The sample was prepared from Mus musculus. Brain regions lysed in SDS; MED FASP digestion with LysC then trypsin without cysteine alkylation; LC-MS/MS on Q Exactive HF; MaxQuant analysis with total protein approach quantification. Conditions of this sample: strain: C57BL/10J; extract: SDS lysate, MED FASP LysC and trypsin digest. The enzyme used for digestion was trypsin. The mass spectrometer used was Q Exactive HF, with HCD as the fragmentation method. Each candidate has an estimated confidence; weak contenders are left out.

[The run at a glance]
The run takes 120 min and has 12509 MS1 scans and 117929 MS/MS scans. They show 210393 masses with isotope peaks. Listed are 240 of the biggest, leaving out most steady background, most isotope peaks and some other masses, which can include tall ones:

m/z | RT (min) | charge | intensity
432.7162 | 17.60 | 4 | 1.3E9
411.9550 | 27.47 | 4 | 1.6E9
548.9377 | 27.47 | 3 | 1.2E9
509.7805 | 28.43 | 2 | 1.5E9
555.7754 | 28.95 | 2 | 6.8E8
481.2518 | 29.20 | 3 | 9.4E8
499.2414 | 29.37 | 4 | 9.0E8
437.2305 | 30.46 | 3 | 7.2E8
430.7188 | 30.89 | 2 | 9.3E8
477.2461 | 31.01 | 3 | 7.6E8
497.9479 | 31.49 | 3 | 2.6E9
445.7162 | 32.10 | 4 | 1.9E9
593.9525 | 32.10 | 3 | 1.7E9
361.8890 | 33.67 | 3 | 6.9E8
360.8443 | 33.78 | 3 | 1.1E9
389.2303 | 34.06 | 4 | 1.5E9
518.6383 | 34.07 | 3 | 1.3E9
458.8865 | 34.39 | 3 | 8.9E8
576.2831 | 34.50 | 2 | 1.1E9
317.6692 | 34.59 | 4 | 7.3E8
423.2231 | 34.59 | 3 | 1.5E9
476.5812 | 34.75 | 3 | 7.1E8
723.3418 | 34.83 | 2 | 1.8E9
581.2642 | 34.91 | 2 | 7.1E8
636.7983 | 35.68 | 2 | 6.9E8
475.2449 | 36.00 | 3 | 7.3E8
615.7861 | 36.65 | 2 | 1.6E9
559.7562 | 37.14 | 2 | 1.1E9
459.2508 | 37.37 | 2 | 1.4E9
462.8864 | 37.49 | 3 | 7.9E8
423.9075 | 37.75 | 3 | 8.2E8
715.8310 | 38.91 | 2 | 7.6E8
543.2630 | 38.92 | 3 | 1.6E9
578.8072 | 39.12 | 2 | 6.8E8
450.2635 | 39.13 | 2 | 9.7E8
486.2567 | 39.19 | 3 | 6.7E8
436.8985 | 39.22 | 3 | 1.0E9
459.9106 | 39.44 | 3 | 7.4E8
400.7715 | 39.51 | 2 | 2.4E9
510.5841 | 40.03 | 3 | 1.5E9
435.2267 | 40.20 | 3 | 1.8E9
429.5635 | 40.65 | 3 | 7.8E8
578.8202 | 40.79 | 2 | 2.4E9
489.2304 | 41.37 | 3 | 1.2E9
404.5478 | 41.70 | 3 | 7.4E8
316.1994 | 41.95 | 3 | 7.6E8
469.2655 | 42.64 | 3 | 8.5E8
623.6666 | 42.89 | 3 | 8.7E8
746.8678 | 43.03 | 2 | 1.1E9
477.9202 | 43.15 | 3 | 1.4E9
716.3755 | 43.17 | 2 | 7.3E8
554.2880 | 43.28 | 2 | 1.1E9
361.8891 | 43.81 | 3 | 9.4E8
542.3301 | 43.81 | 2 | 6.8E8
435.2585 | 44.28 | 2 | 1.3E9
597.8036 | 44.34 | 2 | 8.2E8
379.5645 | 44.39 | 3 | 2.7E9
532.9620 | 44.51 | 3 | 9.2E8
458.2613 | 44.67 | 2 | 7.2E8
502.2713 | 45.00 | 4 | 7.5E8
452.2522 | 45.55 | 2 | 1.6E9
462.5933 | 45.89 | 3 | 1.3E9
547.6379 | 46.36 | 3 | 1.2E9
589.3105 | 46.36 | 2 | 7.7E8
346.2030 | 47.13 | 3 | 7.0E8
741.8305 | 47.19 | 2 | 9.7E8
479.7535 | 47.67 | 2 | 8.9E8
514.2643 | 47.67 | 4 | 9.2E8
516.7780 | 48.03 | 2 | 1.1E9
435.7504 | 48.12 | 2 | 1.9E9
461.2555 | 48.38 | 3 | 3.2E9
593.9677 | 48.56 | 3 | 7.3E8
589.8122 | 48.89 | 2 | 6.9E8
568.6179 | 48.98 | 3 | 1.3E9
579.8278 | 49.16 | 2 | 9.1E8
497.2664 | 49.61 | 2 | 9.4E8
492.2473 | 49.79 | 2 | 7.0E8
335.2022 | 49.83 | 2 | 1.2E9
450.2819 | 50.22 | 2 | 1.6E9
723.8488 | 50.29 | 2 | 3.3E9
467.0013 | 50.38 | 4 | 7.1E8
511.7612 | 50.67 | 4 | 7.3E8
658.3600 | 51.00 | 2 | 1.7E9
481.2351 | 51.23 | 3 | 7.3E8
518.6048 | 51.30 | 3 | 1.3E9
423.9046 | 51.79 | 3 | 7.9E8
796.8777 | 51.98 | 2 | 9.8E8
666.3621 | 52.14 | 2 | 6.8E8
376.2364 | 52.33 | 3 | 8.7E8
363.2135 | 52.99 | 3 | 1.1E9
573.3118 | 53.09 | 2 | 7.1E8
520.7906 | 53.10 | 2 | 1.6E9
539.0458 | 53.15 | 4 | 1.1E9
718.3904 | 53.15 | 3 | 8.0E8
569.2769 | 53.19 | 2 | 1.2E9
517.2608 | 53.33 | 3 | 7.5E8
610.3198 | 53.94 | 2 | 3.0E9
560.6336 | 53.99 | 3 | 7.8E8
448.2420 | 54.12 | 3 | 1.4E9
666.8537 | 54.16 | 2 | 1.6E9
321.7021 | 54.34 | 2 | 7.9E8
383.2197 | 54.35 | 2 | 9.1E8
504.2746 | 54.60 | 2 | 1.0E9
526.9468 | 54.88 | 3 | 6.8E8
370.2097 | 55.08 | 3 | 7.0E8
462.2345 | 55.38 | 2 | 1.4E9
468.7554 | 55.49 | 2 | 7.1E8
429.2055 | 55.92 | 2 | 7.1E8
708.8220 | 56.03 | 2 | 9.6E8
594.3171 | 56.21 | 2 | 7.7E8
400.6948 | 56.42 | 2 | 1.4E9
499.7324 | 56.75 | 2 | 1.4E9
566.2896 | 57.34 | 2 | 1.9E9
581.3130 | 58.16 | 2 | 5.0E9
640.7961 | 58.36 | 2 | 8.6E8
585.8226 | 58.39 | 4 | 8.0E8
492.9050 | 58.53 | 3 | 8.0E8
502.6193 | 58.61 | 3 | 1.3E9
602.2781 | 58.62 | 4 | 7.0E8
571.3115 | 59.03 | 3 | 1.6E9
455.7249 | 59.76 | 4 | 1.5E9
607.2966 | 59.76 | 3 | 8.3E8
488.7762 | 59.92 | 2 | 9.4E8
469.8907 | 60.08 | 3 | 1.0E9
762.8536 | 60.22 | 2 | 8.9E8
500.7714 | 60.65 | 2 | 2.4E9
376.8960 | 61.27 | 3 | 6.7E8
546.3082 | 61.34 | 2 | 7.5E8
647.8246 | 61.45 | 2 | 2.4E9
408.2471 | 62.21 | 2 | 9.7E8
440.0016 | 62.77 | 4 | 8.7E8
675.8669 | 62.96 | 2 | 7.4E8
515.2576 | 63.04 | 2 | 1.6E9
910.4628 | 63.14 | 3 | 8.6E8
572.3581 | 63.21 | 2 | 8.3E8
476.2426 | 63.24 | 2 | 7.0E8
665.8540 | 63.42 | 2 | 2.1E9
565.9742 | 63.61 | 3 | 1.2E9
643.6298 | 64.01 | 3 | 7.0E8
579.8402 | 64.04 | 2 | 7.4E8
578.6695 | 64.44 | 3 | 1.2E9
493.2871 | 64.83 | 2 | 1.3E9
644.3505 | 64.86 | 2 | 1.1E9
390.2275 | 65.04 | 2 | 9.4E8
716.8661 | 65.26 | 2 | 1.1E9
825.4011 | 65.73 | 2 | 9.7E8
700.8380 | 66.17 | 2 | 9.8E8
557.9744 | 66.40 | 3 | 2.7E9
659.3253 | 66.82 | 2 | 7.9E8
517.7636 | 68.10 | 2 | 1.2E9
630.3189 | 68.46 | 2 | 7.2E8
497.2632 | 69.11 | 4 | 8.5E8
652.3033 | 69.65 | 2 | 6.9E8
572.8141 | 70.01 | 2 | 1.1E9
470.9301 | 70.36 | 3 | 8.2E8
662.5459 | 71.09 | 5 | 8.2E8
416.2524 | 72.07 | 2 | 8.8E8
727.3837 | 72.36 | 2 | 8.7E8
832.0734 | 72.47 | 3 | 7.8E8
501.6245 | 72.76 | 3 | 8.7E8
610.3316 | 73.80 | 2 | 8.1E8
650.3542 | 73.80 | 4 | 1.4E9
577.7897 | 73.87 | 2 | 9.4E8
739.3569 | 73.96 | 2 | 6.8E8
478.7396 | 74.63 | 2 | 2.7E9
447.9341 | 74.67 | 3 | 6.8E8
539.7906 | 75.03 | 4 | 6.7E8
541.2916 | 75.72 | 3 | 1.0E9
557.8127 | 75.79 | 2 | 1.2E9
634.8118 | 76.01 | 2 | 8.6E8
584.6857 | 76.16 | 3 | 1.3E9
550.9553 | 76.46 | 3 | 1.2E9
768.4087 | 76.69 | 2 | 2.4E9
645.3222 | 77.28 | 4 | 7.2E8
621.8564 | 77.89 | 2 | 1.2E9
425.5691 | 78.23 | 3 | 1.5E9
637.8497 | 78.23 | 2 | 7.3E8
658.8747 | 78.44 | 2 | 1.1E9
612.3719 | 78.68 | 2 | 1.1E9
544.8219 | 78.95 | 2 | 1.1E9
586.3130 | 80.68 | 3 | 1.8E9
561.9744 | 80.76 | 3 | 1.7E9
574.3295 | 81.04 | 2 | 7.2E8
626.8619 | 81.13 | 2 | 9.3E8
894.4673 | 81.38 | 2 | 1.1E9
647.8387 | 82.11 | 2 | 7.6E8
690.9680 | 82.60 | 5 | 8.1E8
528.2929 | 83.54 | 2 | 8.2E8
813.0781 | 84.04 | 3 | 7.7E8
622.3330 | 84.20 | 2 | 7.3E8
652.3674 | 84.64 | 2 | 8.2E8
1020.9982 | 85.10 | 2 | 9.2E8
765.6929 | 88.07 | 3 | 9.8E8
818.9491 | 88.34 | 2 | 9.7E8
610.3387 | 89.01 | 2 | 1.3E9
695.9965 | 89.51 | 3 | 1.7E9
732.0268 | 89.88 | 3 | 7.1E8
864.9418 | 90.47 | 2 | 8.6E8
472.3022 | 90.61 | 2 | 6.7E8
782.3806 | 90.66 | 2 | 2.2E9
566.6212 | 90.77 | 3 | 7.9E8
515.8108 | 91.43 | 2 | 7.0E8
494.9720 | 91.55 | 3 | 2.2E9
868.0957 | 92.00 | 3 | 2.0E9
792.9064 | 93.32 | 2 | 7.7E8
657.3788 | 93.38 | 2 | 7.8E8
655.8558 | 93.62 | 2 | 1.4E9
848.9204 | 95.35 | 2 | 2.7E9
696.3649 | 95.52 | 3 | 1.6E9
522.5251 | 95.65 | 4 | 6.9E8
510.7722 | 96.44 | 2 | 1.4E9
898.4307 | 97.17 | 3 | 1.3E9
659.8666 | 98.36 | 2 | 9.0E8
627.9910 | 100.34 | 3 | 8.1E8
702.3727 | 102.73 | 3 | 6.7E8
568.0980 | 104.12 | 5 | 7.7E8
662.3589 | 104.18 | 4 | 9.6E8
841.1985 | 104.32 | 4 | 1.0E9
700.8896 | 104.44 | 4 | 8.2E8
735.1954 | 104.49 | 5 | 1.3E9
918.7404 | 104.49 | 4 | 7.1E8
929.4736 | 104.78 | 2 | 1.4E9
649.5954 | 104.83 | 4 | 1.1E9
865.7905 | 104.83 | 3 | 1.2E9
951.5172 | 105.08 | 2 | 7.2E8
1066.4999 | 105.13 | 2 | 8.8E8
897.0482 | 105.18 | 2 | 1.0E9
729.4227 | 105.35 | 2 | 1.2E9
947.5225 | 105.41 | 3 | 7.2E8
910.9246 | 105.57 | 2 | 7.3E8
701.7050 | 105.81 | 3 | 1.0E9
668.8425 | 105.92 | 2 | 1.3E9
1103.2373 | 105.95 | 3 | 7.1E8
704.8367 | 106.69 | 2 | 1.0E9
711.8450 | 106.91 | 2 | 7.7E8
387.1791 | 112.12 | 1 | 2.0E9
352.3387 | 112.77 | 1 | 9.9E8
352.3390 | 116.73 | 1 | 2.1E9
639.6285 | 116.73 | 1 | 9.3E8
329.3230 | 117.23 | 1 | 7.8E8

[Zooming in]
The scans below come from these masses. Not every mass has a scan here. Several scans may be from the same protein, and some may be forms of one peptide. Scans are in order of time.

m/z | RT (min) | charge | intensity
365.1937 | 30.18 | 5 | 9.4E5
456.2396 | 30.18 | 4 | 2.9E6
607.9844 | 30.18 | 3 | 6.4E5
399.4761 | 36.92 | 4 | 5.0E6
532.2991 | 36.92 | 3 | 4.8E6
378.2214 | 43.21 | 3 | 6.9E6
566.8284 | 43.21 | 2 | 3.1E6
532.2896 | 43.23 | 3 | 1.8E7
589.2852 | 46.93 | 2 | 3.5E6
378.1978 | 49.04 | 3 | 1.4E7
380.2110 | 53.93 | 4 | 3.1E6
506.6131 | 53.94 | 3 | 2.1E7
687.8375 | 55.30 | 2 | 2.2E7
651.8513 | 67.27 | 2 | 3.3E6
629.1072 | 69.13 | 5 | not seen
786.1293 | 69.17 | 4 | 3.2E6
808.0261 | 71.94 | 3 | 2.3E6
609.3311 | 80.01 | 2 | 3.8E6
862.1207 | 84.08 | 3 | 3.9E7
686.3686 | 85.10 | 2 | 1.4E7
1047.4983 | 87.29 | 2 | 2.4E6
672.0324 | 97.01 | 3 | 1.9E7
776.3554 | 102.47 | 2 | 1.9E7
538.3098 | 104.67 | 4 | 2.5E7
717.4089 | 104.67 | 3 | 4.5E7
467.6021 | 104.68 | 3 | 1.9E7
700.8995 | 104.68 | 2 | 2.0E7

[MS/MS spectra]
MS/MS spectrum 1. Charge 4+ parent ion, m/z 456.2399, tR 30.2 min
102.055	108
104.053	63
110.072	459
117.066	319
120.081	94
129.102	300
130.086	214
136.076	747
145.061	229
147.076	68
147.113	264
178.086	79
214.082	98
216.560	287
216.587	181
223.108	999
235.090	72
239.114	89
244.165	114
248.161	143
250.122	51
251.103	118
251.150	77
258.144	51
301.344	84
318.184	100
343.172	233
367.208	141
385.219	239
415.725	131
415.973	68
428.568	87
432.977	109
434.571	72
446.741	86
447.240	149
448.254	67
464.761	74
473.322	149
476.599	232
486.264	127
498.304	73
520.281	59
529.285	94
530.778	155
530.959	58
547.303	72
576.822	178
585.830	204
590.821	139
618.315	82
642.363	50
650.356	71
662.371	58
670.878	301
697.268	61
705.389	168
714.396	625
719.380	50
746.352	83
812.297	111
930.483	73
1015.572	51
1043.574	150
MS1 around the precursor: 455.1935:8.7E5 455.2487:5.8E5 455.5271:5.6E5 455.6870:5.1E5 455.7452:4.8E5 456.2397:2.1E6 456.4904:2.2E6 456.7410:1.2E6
What it could be:
#1 GSSYSGLLERHHIHTK (near certain, 99%)
Peak identities:
102.06 immonium E
110.07 immonium H
117.07 a_2
129.10 y_1-H2O
130.09 y_1-NH3
136.08 immonium Y
145.06 b_2
147.11 y_1
214.08 b_3-H2O
223.11 SY-CO internal
239.11 HT internal
248.16 y_2
251.10 SY internal
251.15 HI internal
258.14 y_6^3
318.18 y_5^2
367.21 y_3-H2O
385.22 y_3
464.76 y_7^2
476.60 y_12^3
498.30 y_4
520.28 y_8-H2O^2
529.29 y_8^2
530.96 y_13^3
576.82 y_9-H2O^2
585.83 y_9^2
642.36 y_10^2
662.37 y_11-NH3^2
670.88 y_11^2
705.39 y_12-H2O^2
714.40 y_12^2

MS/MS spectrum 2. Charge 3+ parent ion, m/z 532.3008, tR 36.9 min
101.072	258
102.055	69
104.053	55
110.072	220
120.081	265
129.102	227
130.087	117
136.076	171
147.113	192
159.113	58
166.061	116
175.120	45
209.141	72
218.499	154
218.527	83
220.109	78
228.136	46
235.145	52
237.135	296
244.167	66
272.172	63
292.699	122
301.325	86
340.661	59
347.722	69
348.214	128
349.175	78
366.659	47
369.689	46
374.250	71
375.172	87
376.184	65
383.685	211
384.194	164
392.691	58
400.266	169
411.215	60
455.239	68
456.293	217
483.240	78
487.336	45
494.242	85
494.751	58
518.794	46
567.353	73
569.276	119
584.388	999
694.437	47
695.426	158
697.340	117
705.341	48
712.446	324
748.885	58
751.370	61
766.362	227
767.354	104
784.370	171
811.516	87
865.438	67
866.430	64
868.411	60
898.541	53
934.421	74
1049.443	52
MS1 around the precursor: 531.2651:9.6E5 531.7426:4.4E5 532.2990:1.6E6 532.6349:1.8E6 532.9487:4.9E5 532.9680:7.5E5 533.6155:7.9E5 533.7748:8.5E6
What it could be:
#1 VHFANQSVQPLARK (near certain, 99%)
Peak identities:
101.07 immonium Q
110.07 immonium H
120.08 immonium F
129.10 y_1-H2O
130.09 y_1-NH3
147.11 y_1
209.14 a_2
228.14 VQ internal
237.14 b_2
292.70 y_5^2
340.66 b_6-NH3^2
348.21 y_6-NH3^2
349.18 b_6^2
374.25 y_3
383.69 b_7-H2O^2
392.69 b_7^2
455.24 b_4
487.34 y_4
584.39 y_5
695.43 y_6-NH3
697.34 b_6
712.45 y_6
766.36 b_7-H2O
767.35 b_7-NH3
784.37 b_7
811.52 y_7
865.44 b_8-H2O
898.54 y_8

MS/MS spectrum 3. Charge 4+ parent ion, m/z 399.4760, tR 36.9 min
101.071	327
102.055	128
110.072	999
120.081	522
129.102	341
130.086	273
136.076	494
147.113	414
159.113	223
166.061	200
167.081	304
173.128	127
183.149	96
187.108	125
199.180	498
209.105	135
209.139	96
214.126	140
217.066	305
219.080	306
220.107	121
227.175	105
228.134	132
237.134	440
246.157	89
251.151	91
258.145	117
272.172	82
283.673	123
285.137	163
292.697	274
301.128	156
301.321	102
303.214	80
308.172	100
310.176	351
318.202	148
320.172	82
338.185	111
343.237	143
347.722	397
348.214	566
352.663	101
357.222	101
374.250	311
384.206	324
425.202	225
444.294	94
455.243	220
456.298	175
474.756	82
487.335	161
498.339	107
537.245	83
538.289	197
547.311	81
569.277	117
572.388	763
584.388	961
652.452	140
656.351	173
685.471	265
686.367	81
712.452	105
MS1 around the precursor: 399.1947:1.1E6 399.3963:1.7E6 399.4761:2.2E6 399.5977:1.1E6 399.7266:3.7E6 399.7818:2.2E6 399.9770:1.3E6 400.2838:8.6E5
Same neutral mass as scan 2, at another charge and at about the same time. Shared peaks include scan 2's b_2, b_4, y_1, y_3, y_4, y_5, y_5^2 and y_6.
What it could be:
#1 VHFANQSVQPLARK (near certain, 99%)
Peak identities:
101.07 immonium Q
110.07 immonium H
120.08 immonium F
129.10 y_1-H2O
130.09 y_1-NH3
147.11 y_1
159.11 SV-CO internal
187.11 SV internal
209.14 a_2
228.13 VQ internal
237.13 b_2
285.14 HF internal
292.70 y_5^2
303.21 y_2
348.21 y_6-NH3^2
357.22 y_3-NH3
374.25 y_3
384.21 b_3
455.24 b_4
487.34 y_4
569.28 b_5
584.39 y_5
712.45 y_6

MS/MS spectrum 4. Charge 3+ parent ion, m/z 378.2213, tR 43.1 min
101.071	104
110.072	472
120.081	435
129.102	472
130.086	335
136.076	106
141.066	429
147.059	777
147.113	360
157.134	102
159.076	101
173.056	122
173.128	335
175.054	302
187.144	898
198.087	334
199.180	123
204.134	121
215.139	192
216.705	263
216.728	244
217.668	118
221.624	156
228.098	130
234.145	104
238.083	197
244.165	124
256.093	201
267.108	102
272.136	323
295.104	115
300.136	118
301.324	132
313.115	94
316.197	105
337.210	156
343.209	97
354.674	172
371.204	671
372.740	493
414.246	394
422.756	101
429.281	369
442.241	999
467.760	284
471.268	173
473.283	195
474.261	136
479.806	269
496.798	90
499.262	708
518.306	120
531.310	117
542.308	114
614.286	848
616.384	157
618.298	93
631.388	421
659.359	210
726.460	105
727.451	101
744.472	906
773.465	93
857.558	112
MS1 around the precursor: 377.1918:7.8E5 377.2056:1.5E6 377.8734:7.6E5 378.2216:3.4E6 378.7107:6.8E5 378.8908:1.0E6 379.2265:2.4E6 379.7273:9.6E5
What it could be:
#1 ACTILLRGASK (near certain, 99%)
Peak identities:
129.10 y_1-H2O
130.09 y_1-NH3
147.06 a_2
147.11 y_1
175.05 b_2
234.15 y_2
316.20 y_6^2
372.74 y_7^2
429.28 y_8^2
479.81 y_9^2
518.31 y_5
531.31 y_10^2
631.39 y_6
726.46 y_7-H2O
727.45 y_7-NH3
744.47 y_7
857.56 y_8

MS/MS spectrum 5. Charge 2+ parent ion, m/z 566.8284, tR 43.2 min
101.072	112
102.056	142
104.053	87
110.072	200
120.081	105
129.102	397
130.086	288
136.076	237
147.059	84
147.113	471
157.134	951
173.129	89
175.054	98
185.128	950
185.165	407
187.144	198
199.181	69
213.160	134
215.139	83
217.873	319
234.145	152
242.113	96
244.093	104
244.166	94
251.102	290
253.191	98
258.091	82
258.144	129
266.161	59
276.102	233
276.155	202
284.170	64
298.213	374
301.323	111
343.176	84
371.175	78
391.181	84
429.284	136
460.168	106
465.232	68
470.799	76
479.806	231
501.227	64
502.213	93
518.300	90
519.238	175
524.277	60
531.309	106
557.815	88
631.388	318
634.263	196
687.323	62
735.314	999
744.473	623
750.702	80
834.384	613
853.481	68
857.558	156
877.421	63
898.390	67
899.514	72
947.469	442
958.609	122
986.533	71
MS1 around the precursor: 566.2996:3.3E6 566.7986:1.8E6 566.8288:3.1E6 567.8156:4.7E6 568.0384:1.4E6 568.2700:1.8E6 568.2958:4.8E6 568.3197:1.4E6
Same neutral mass as scan 4, at another charge and at about the same time. Shared peaks include scan 4's y_2, y_5, y_6, y_7, y_8, y_8^2, y_9^2 and y_10^2.
What it could be:
#1 ACTILLRGASK (near certain, 99%)
Peak identities:
129.10 y_1-H2O
130.09 y_1-NH3
147.06 a_2
147.11 y_1
175.05 b_2
234.15 y_2
258.09 b_3-H2O
276.10 b_3
371.18 b_4-H2O
429.28 y_8^2
470.80 y_9-H2O^2
479.81 y_9^2
518.30 y_5
531.31 y_10^2
631.39 y_6
744.47 y_7
857.56 y_8
899.51 b_9
958.61 y_9
Likely interfering peptide: ALLVTDQDEK, 2+, precursor 566.30. Ions: b_2 185.13, y_2 276.16, b_3 298.21, y_3 391.18, y_4 519.24, y_5 634.26, y_6 735.31, y_7 834.38, y_8 947.47

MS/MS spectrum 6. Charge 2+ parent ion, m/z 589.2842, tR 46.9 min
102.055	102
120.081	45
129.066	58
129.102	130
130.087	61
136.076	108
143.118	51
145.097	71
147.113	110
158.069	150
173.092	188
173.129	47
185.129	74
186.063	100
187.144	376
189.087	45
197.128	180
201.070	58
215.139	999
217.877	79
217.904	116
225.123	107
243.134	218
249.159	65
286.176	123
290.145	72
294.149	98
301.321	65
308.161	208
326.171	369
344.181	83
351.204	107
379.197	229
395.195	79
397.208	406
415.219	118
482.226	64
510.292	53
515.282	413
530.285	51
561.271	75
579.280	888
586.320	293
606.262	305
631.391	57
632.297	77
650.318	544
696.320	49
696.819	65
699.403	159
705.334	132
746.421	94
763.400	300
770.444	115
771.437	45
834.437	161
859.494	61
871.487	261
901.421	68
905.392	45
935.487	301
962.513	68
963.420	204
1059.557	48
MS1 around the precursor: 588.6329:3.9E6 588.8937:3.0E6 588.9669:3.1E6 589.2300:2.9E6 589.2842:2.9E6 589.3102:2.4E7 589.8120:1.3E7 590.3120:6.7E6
What it could be:
#1 TLSDDLDEAAK (toss-up, 60%)
Peak identities:
102.06 immonium E
129.10 y_1-H2O
130.09 y_1-NH3
147.11 y_1
187.14 a_2
197.13 b_2-H2O
215.14 b_2
482.23 y_9^2
963.42 y_9
Likely interfering peptide: EITALAPSTM(+15.99)K, 2+, precursor 589.31. Ions: b_2 243.13, y_2 294.15, b_3 344.18, y_3 395.20, b_4 415.22, y_5 579.28, y_6 650.32, y_7 763.40, y_8 834.44, y_9 935.49

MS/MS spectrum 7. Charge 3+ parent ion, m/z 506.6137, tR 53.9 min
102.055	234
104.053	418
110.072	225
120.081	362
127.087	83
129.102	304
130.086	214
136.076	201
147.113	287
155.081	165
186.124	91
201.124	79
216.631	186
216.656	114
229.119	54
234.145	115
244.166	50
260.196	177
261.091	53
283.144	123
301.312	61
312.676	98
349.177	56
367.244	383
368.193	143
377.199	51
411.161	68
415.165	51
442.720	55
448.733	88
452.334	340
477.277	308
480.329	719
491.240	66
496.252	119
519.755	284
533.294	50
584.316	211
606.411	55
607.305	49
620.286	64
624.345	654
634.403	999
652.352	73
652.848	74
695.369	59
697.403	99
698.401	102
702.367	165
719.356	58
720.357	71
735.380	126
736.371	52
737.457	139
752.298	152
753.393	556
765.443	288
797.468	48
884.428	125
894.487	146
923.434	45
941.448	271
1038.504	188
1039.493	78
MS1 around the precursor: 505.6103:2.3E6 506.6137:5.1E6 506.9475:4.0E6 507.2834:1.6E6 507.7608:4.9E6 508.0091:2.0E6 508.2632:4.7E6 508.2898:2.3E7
What it could be:
#1 RPIIPGMEFSRSK (near certain, 99%)
Peak identities:
102.06 immonium E
104.05 immonium M
120.08 immonium F
127.09 PG-CO internal
129.10 y_1-H2O
130.09 y_1-NH3
147.11 y_1
155.08 PG internal
234.15 y_2
261.09 ME internal
312.68 y_5^2
367.24 b_3
368.19 y_6-H2O^2
377.20 y_6^2
415.17 PGME internal
442.72 y_7^2
452.33 a_4
477.28 y_4
480.33 b_4
519.76 y_9^2
606.41 a_6
624.35 y_5
634.40 b_6
735.38 y_6-H2O
753.39 y_6
765.44 b_7
884.43 y_7
894.49 b_8
923.43 y_8-H2O
941.45 y_8
1038.50 y_9
Likely interfering peptide: RLAQDLVVEAADSK, 3+, precursor 505.61. Ions: b_5 584.32, y_6 620.29, b_6 697.40, y_7 719.36

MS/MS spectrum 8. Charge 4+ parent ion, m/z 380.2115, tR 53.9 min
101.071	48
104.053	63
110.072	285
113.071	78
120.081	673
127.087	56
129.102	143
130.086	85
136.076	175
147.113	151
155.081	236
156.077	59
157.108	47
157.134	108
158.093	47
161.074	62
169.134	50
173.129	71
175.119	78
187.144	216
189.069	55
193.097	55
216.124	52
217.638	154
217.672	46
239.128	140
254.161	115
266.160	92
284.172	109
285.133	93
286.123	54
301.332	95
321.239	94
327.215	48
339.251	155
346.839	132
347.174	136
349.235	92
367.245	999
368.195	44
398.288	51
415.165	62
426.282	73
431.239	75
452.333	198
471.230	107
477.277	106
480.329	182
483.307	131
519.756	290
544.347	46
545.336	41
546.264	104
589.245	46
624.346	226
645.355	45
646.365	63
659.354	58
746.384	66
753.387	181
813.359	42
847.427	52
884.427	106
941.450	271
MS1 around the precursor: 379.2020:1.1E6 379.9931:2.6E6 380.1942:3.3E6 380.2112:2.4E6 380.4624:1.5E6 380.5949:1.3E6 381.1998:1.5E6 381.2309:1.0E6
Same neutral mass as scan 7, at another charge and at about the same time. Shared peaks include that scan's b_4, y_1, y_4, y_5, y_6, y_7, y_8 and y_9^2.
What it could be:
#1 RPIIPGMEFSRSK (near certain, 99%)
Peak identities:
104.05 immonium M
120.08 immonium F
127.09 PG-CO internal
129.10 y_1-H2O
130.09 y_1-NH3
147.11 y_1
155.08 PG internal
161.07 GM-CO internal
175.12 b_3-H2O^2
189.07 GM internal
254.16 b_2
286.12 PGM internal
339.25 a_3
346.84 y_9^3
347.17 y_9^3 isotope
349.24 b_3-H2O
367.25 b_3
368.20 y_6-H2O^2
415.17 PGME internal
452.33 a_4
471.23 y_8^2
477.28 y_4
480.33 b_4
519.76 y_9^2
624.35 y_5
753.39 y_6
884.43 y_7
941.45 y_8
Likely interfering peptide: TLNAHEHFVTSLDFHK, 5+, precursor 379.99. Ions: y_2 284.17, y_3 431.24, y_4 546.26, y_5 659.35, y_6 746.38, y_7 847.43

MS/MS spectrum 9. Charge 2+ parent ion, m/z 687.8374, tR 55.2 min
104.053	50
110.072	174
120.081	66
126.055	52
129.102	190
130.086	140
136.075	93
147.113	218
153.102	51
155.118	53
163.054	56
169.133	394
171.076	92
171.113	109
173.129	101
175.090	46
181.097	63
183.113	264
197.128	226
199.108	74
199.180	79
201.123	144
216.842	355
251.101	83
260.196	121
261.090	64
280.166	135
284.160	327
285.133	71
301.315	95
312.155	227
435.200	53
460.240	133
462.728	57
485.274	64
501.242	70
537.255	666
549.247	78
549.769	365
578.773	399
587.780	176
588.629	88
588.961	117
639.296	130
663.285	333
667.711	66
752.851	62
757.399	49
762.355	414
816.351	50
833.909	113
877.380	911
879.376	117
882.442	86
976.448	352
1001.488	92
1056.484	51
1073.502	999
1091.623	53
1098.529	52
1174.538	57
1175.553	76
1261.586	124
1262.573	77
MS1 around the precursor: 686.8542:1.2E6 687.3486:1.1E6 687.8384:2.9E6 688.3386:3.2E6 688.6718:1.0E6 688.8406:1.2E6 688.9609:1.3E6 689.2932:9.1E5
What it could be:
#1 ISTPVDVNNREM (near certain, 99%)
Peak identities:
104.05 immonium M
169.13 PV-CO internal
171.11 TP-CO internal
173.13 a_2
181.10 TP-H2O internal
183.11 b_2-H2O
197.13 PV internal
199.11 TP internal
201.12 b_2
261.09 y_2-H2O
284.16 b_3-H2O
312.16 PVD internal
435.20 y_3
537.26 y_9^2
549.25 y_4
578.77 y_10-H2O^2
587.78 y_10^2
663.29 y_5
762.36 y_6
877.38 y_7
976.45 y_8
1056.48 y_9-NH3
1073.50 y_9
1174.54 y_10
1261.59 y_11

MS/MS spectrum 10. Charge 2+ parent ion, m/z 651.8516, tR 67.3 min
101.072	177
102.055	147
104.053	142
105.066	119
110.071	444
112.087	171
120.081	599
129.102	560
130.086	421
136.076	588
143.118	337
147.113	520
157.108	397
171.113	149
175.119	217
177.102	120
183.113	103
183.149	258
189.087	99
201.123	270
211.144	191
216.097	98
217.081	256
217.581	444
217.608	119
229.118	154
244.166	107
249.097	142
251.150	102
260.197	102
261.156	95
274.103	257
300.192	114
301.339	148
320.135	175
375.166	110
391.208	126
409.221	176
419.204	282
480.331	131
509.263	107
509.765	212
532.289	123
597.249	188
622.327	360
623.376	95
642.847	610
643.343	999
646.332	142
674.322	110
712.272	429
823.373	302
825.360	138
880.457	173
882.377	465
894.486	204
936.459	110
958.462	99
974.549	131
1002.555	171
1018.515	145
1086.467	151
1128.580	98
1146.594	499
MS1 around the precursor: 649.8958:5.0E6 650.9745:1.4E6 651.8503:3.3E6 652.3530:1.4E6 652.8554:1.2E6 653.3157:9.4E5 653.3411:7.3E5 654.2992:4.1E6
Relative to scan 7, the neutral mass is about 215.13 Da lighter. Shared peaks include that scan's b_4 and b_8. Shifted by that mass: scan 7's y_5 to 409.22 (y_3 here), y_9 to 823.37 (y_7 here).
What it could be:
#1 RPIIPGMEFSR (near certain, 99%)
Peak identities:
102.06 immonium E
104.05 immonium M
112.09 immonium R-NH3
120.08 immonium F
157.11 y_1-H2O
175.12 y_1
391.21 y_3-H2O
409.22 y_3
480.33 b_4
642.85 prec-H2O^2
643.34 prec-NH3^2
823.37 y_7
894.49 b_8
936.46 y_8
1128.58 b_10
1146.59 y_10

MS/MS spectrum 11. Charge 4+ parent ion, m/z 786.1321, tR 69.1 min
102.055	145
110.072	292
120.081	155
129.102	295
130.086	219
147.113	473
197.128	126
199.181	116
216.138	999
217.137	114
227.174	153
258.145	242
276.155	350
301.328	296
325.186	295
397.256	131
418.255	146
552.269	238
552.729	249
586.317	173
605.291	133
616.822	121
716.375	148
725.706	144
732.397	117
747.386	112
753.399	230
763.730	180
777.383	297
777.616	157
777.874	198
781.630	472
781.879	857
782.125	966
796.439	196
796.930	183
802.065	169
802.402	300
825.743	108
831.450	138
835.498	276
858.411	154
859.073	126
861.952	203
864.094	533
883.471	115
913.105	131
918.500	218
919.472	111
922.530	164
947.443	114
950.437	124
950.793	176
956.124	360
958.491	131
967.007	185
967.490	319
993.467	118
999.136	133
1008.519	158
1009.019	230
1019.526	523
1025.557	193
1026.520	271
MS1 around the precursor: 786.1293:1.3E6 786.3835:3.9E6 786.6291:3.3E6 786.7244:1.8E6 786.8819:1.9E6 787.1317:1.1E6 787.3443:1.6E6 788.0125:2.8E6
What it could be:
#1 QRPQATAEQIRLAQMISDHNDADFEEK (near certain, 99%)
Peak identities:
102.06 immonium E
110.07 immonium H
120.08 immonium F
129.10 y_1-H2O
130.09 y_1-NH3
147.11 y_1
258.15 y_2-H2O
276.16 y_2
552.27 y_4
552.73 y_9^2
725.71 b_19^3
732.40 b_13^2
753.40 b_7
763.73 b_20^3
781.63 prec-H2O^4
781.88 prec-NH3^4
782.13 prec-NH3^4 isotope
796.44 b_14^2
802.07 b_21^3
802.40 b_21^3 isotope
825.74 b_22^3
861.95 b_15^2
864.09 b_23^3
913.11 b_24^3
918.50 b_16^2
956.12 b_25^3
993.47 b_9-NH3
999.14 b_26^3
1019.53 b_18^2

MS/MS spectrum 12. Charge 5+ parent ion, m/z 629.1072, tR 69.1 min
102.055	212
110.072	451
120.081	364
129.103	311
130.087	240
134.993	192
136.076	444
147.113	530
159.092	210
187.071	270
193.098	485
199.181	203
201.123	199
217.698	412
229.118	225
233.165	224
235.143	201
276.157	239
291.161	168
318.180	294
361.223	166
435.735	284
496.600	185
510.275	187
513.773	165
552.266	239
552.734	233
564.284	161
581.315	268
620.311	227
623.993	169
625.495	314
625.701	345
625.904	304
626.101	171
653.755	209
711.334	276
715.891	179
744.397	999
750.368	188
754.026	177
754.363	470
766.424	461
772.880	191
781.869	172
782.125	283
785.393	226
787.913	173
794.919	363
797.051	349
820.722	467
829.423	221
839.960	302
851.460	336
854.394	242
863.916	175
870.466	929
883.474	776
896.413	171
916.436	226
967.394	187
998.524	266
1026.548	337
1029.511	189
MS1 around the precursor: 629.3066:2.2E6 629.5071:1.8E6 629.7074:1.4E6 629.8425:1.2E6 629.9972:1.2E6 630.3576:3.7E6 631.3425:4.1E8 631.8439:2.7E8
Same neutral mass as scan 11, at another charge and at about the same time. The peaks in common include that scan's y_1, y_2, y_4 and y_9^2.
What it could be:
#1 QRPQATAEQIRLAQMISDHNDADFEEK (very likely, 90%)
Peak identities:
102.06 immonium E
110.07 immonium H
120.08 immonium F
129.10 y_1-H2O
130.09 y_1-NH3
147.11 y_1
276.16 y_2
291.16 b_5^2
510.28 b_4
552.27 y_4
552.73 y_9^2
564.28 b_5-NH3
581.32 b_5
625.50 prec-H2O^5
625.70 prec-NH3^5
625.90 prec-NH3^5 isotope
626.10 prec-NH3^5 2nd isotope
653.76 y_11^2
711.33 y_18^3
754.03 y_19^3
754.36 y_19^3 isotope
787.91 b_14-NH3^2
797.05 y_20^3
820.72 y_21^3
854.39 y_22^3
967.39 y_8

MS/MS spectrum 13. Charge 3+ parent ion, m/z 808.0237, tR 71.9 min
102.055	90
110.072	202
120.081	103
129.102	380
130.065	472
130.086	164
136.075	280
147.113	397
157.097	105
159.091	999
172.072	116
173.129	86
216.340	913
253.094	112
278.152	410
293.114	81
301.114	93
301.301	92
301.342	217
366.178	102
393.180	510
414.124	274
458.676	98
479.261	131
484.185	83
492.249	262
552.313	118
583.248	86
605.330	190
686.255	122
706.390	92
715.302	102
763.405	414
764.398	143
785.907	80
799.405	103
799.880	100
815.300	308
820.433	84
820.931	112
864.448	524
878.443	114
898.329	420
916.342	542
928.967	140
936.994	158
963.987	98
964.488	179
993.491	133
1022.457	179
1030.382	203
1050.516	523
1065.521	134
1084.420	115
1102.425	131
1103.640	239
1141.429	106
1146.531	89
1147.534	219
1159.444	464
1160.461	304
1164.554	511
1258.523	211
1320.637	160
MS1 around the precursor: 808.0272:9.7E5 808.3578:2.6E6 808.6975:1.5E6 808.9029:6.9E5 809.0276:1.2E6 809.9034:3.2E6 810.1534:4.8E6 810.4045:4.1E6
What it could be:
#1 HTQESCETWGVNGETGTLVDMK (near certain, 99%)
Peak identities:
102.06 immonium E
110.07 immonium H
129.10 y_1-H2O
130.09 y_1-NH3
147.11 y_1
157.10 GV internal
159.09 immonium W
172.07 NG internal
278.15 y_2
301.11 NGE internal
393.18 y_3
458.68 b_8^2
492.25 y_4
583.25 b_5
605.33 y_5
686.26 b_6
706.39 y_6
715.30 b_13^2
763.41 y_7
815.30 b_7
864.45 y_8
898.33 b_8-H2O
916.34 b_8
993.49 y_9
1050.52 y_10
1084.42 b_9-H2O
1102.43 b_9
1141.43 b_10-H2O
1146.53 y_11-H2O
1147.53 y_11-NH3
1159.44 b_10
1164.55 y_11
1258.52 b_11
1320.64 y_13

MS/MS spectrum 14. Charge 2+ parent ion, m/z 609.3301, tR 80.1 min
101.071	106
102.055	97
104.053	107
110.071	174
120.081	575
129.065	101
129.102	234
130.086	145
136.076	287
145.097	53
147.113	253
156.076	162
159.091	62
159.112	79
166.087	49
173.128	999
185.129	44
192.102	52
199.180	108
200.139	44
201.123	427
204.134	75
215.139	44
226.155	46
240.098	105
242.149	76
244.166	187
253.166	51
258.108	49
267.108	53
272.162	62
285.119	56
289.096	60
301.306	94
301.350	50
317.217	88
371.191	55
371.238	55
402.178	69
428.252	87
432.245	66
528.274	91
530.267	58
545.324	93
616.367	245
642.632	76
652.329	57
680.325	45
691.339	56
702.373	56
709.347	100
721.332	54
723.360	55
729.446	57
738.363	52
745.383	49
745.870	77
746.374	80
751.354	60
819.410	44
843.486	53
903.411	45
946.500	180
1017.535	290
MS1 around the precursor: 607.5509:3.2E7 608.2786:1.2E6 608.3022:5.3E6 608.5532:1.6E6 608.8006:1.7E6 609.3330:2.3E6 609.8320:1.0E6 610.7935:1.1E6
What it could be:
#1 SLACNIALDAVK (near certain, 99%)
Peak identities:
129.10 y_1-H2O
130.09 y_1-NH3
147.11 y_1
173.13 a_2
185.13 LA internal
201.12 b_2
244.17 a_3
272.16 b_3
289.10 ACN internal
317.22 y_3
371.19 ALDA internal
402.18 LACN internal
432.25 y_4
545.32 y_5
616.37 y_6
729.45 y_7
843.49 y_8
946.50 y_9
1017.54 y_10

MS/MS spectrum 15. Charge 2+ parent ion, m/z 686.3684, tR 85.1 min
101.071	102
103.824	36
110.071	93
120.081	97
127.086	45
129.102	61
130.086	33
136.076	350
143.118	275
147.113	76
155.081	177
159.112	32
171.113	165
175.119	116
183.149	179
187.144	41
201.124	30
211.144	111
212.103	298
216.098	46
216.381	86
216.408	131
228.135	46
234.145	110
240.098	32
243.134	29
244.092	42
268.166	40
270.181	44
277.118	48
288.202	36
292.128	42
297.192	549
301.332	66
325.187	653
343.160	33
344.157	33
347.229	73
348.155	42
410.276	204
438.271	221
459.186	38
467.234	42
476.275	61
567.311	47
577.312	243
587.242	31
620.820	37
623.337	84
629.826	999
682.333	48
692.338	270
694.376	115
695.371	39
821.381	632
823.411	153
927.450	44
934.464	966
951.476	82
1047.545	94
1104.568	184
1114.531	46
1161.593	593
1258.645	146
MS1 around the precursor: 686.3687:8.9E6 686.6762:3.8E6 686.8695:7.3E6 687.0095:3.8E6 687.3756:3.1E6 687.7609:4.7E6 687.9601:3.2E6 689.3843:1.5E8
What it could be:
#1 IPGGIIEDSCVLR (near certain, 99%)
Peak identities:
127.09 PG-CO internal
143.12 GI-CO internal
155.08 PG internal
171.11 GI internal
175.12 y_1
183.15 a_2
211.14 b_2
212.10 PGG internal
228.14 GGI internal
243.13 IE internal
268.17 b_3
288.20 y_2
297.19 a_4
325.19 b_4
410.28 a_5
438.27 b_5
567.31 PGGIIE internal
577.31 y_5
620.82 y_12-H2O^2
629.83 y_12^2
692.34 y_6
821.38 y_7
934.46 y_8
1047.55 y_9
1104.57 y_10
1161.59 y_11
1258.65 y_12

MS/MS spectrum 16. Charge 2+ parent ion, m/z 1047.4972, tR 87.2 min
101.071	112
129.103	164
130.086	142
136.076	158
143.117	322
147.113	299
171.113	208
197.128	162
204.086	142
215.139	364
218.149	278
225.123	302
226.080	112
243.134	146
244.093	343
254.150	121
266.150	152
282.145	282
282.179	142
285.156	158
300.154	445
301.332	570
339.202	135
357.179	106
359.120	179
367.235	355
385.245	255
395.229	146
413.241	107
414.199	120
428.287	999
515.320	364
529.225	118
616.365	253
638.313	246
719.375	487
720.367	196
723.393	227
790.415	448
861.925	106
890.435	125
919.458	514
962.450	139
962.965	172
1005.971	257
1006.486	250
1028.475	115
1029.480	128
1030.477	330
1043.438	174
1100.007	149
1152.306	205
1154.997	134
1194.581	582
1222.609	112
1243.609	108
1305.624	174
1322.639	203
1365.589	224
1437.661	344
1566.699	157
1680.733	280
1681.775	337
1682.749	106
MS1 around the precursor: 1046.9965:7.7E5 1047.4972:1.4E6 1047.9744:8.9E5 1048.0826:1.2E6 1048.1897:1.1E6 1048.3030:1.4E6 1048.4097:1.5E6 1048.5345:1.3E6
What it could be:
#1 EIGINEDQFQEACTSPLAK picked at isotope +1 (near certain, 99%)
Peak identities:
101.07 immonium Q
129.10 y_1-H2O
130.09 y_1-NH3
143.12 IG-CO internal
147.11 y_1
171.11 IG internal
215.14 a_2
218.15 y_2
225.12 b_2-H2O
226.08 NE-H2O internal
243.13 b_2
244.09 NE internal
282.15 b_3-H2O
282.18 PLA internal
285.16 GIN internal
300.15 b_3
357.18 INE internal
359.12 NED internal
385.25 a_4
395.23 b_4-H2O
413.24 b_4
414.20 GINE internal
428.29 y_4
515.32 y_5
616.37 y_6
638.31 b_6-H2O
719.38 y_7
790.42 y_8
919.46 y_9
1028.48 b_9-H2O
1029.48 b_9-H2O isotope
1030.48 y_10-NH3
1194.58 y_11
1305.62 y_12-NH3
1322.64 y_12
1437.66 y_13
1566.70 y_14
1680.73 y_15

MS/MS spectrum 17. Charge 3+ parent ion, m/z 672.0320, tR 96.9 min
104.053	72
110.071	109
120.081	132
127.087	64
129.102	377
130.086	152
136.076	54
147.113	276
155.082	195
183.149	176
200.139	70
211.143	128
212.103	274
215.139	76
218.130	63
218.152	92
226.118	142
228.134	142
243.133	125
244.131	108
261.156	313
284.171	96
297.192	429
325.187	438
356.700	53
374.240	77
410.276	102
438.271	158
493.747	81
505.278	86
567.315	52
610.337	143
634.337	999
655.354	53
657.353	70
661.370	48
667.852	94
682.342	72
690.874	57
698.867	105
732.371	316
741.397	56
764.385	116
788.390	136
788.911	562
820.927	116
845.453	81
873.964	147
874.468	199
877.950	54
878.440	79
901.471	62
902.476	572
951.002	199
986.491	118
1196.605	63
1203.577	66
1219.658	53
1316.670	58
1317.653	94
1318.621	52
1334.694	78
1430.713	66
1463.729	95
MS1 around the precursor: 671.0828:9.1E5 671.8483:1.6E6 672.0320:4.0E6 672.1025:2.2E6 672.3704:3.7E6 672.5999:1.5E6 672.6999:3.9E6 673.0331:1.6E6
Compared with scan 15, the neutral mass is about 642.35 Da heavier. Recurring here: that scan's b_2, b_4 and b_5. Shifted by that mass, divided by the ion's charge: that scan's y_5 to 1219.66 (y_11 here), y_6 to 1334.69 (y_12 here), y_7 to 1463.73 (y_13 here), y_12^2 to 951.00 (y_18^2 here).
What it could be:
#1 IPGGIIEDSCVLRGVMINK (near certain, 99%)
Peak identities:
104.05 immonium M
127.09 PG-CO internal
129.10 y_1-H2O
130.09 y_1-NH3
147.11 y_1
155.08 PG internal
183.15 a_2
200.14 IN-CO internal
211.14 b_2
212.10 PGG internal
215.14 IE-CO internal
228.13 IN internal
243.13 IE internal
244.13 y_2-NH3
261.16 y_2
297.19 a_4
325.19 b_4
374.24 y_3
410.28 a_5
438.27 b_5
505.28 y_4
567.32 PGGIIE internal
610.34 y_11^2
634.34 y_18^3
661.37 y_6
667.85 y_12^2
732.37 y_13^2
788.91 y_14^2
820.93 b_16^2
845.45 y_15^2
873.96 y_16^2
874.47 y_16^2 isotope
902.48 y_17^2
951.00 y_18^2
1219.66 y_11
1316.67 y_12-H2O
1317.65 y_12-NH3
1334.69 y_12
1463.73 y_13

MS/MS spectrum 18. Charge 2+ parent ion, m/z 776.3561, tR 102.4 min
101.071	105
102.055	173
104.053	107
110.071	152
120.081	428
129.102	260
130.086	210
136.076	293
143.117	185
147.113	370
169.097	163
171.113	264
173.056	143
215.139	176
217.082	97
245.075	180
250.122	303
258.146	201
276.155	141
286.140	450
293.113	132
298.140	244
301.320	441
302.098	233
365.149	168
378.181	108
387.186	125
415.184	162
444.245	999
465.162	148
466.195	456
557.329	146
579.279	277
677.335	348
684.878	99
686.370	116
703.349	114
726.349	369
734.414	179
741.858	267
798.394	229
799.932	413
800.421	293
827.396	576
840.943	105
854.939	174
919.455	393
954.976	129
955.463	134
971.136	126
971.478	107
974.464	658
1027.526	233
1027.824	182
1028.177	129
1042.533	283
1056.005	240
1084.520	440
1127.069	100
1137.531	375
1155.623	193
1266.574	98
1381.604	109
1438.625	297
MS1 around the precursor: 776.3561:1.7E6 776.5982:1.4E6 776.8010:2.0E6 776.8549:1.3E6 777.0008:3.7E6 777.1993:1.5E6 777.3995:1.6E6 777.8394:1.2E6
What it could be:
#1 IGDEYFTFITDCK (near certain, 99%)
Peak identities:
102.06 immonium E
120.08 immonium F
129.10 y_1-H2O
130.09 y_1-NH3
136.08 immonium Y
143.12 a_2
147.11 y_1
171.11 b_2
173.06 GD internal
215.14 IT internal
217.08 TD internal
245.08 DE internal
250.12 y_2
258.15 a_3
286.14 b_3
293.11 EY internal
302.10 GDE internal
365.15 y_3
387.19 a_4
415.18 b_4
465.16 GDEY internal
466.20 y_4
579.28 y_5
726.35 y_6
827.40 y_7
974.46 y_8
1137.53 y_9
1266.57 y_10
1381.60 y_11
1438.63 y_12

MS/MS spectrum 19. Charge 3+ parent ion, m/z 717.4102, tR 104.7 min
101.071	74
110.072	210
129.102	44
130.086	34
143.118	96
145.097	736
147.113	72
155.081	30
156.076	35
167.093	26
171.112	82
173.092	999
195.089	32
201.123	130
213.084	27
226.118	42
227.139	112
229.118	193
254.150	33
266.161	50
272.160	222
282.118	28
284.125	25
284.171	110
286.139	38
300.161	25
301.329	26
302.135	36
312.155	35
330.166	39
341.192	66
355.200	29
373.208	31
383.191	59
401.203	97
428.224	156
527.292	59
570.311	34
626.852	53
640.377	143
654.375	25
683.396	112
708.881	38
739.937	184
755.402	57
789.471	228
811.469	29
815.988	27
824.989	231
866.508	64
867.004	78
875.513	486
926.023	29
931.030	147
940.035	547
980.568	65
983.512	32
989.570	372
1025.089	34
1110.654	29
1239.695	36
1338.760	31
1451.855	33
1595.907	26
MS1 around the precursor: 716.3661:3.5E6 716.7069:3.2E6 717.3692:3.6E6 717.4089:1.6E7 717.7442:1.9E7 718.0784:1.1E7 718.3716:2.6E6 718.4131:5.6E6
What it could be:
#1 TAVETAVLLLRIDDIVSGHK (near certain, 99%)
Peak identities:
110.07 immonium H
129.10 y_1-H2O
130.09 y_1-NH3
143.12 AV-CO internal
145.10 a_2
147.11 y_1
155.08 b_2-H2O
167.09 GH-CO internal
171.11 AV internal
173.09 b_2
195.09 GH internal
201.12 VE-CO internal
229.12 VE internal
254.15 b_3-H2O
266.16 y_2-H2O
272.16 b_3
282.12 SGH internal
284.13 ETA-H2O internal
284.17 y_2
302.14 ETA internal
312.16 VET-H2O internal
330.17 VET internal
341.19 y_3
373.21 a_4
383.19 b_4-H2O
401.20 b_4
428.22 y_4
527.29 y_5
570.31 y_10^2
626.85 y_11^2
640.38 y_6
683.40 y_12^2
739.94 y_13^2
755.40 y_7
789.47 y_14^2
815.99 y_15-H2O^2
824.99 y_15^2
866.51 y_16-H2O^2
867.00 y_16-NH3^2
875.51 y_16^2
931.03 y_17-H2O^2
940.04 y_17^2
980.57 y_18-H2O^2
983.51 y_9
989.57 y_18^2
1025.09 y_19^2

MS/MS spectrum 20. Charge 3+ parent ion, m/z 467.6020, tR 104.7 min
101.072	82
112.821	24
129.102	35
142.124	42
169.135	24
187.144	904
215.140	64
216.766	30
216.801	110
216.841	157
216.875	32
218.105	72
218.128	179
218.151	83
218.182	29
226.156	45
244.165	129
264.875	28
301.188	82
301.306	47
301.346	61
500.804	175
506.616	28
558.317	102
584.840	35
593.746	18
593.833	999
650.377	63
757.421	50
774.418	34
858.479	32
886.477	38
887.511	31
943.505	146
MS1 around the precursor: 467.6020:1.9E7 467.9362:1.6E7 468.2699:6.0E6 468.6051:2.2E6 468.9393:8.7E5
What it could be:
#1 TIADIIRTCLGPK (near certain, 99%)
Peak identities:
129.10 y_1-H2O
187.14 a_2
215.14 b_2
226.16 y_2-H2O
244.17 y_2
301.19 y_3
500.80 y_9^2
558.32 y_10^2
593.83 y_11^2
650.38 y_12^2
887.51 y_8

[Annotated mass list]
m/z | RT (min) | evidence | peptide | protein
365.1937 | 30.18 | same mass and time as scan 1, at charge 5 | GSSYSGLLERHHIHTK | Nadk2
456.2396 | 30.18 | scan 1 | GSSYSGLLERHHIHTK | Nadk2
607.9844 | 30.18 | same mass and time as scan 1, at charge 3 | GSSYSGLLERHHIHTK | Nadk2
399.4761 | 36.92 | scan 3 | VHFANQSVQPLARK | Cfap36
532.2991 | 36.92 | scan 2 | VHFANQSVQPLARK | Cfap36
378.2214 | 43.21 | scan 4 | ACTILLRGASK | Cct3
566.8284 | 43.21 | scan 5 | ACTILLRGASK | Cct3
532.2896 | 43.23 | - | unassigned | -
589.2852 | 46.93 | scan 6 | TLSDDLDEAAK (uncertain) | Nat10, if the peptide is right
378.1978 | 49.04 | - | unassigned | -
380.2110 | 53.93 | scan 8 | RPIIPGMEFSRSK | S1pr1
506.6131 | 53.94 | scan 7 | RPIIPGMEFSRSK | S1pr1
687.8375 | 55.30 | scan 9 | ISTPVDVNNREM | Cct3
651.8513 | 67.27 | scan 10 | RPIIPGMEFSR | S1pr1
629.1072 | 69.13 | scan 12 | QRPQATAEQIRLAQMISDHNDADFEEK | Ubap2l
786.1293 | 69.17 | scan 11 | QRPQATAEQIRLAQMISDHNDADFEEK | Ubap2l
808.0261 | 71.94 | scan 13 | HTQESCETWGVNGETGTLVDMK | Cct3
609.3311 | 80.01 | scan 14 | SLACNIALDAVK | Cct3
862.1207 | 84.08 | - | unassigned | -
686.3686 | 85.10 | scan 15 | IPGGIIEDSCVLR | Cct3
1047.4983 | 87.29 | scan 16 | EIGINEDQFQEACTSPLAK picked at isotope +1 | Cfap36
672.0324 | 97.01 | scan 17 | IPGGIIEDSCVLRGVMINK | Cct3
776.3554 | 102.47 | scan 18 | IGDEYFTFITDCK | Cct3
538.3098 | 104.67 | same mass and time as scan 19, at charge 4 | TAVETAVLLLRIDDIVSGHK | Cct3
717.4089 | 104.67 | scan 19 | TAVETAVLLLRIDDIVSGHK | Cct3
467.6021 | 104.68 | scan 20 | TIADIIRTCLGPK | Cct3
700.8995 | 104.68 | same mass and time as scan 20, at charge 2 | TIADIIRTCLGPK | Cct3

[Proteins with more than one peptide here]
- Scans 2, 3 and 16: 2 peptides of Cilia- and flagella-associated protein 36 (Cfap36, Q8C6E0). These scans cover residues 71-89 and 217-230 of its 343 residues.
- Scans 4, 5, 9, 13, 14, 15, 17, 18, 19 and 20: 9 peptides of T-complex protein 1 subunit gamma (Cct3, P80318). These scans cover residues 32-44, 140-151, 170-181, 204-222, 355-367, 371-381, 470-491 and 508-527 of its 545 residues.
- Scans 7, 8 and 10: 2 peptides of Sphingosine 1-phosphate receptor 1 (S1pr1, O08530). These scans cover residues 342-354 of its 382 residues.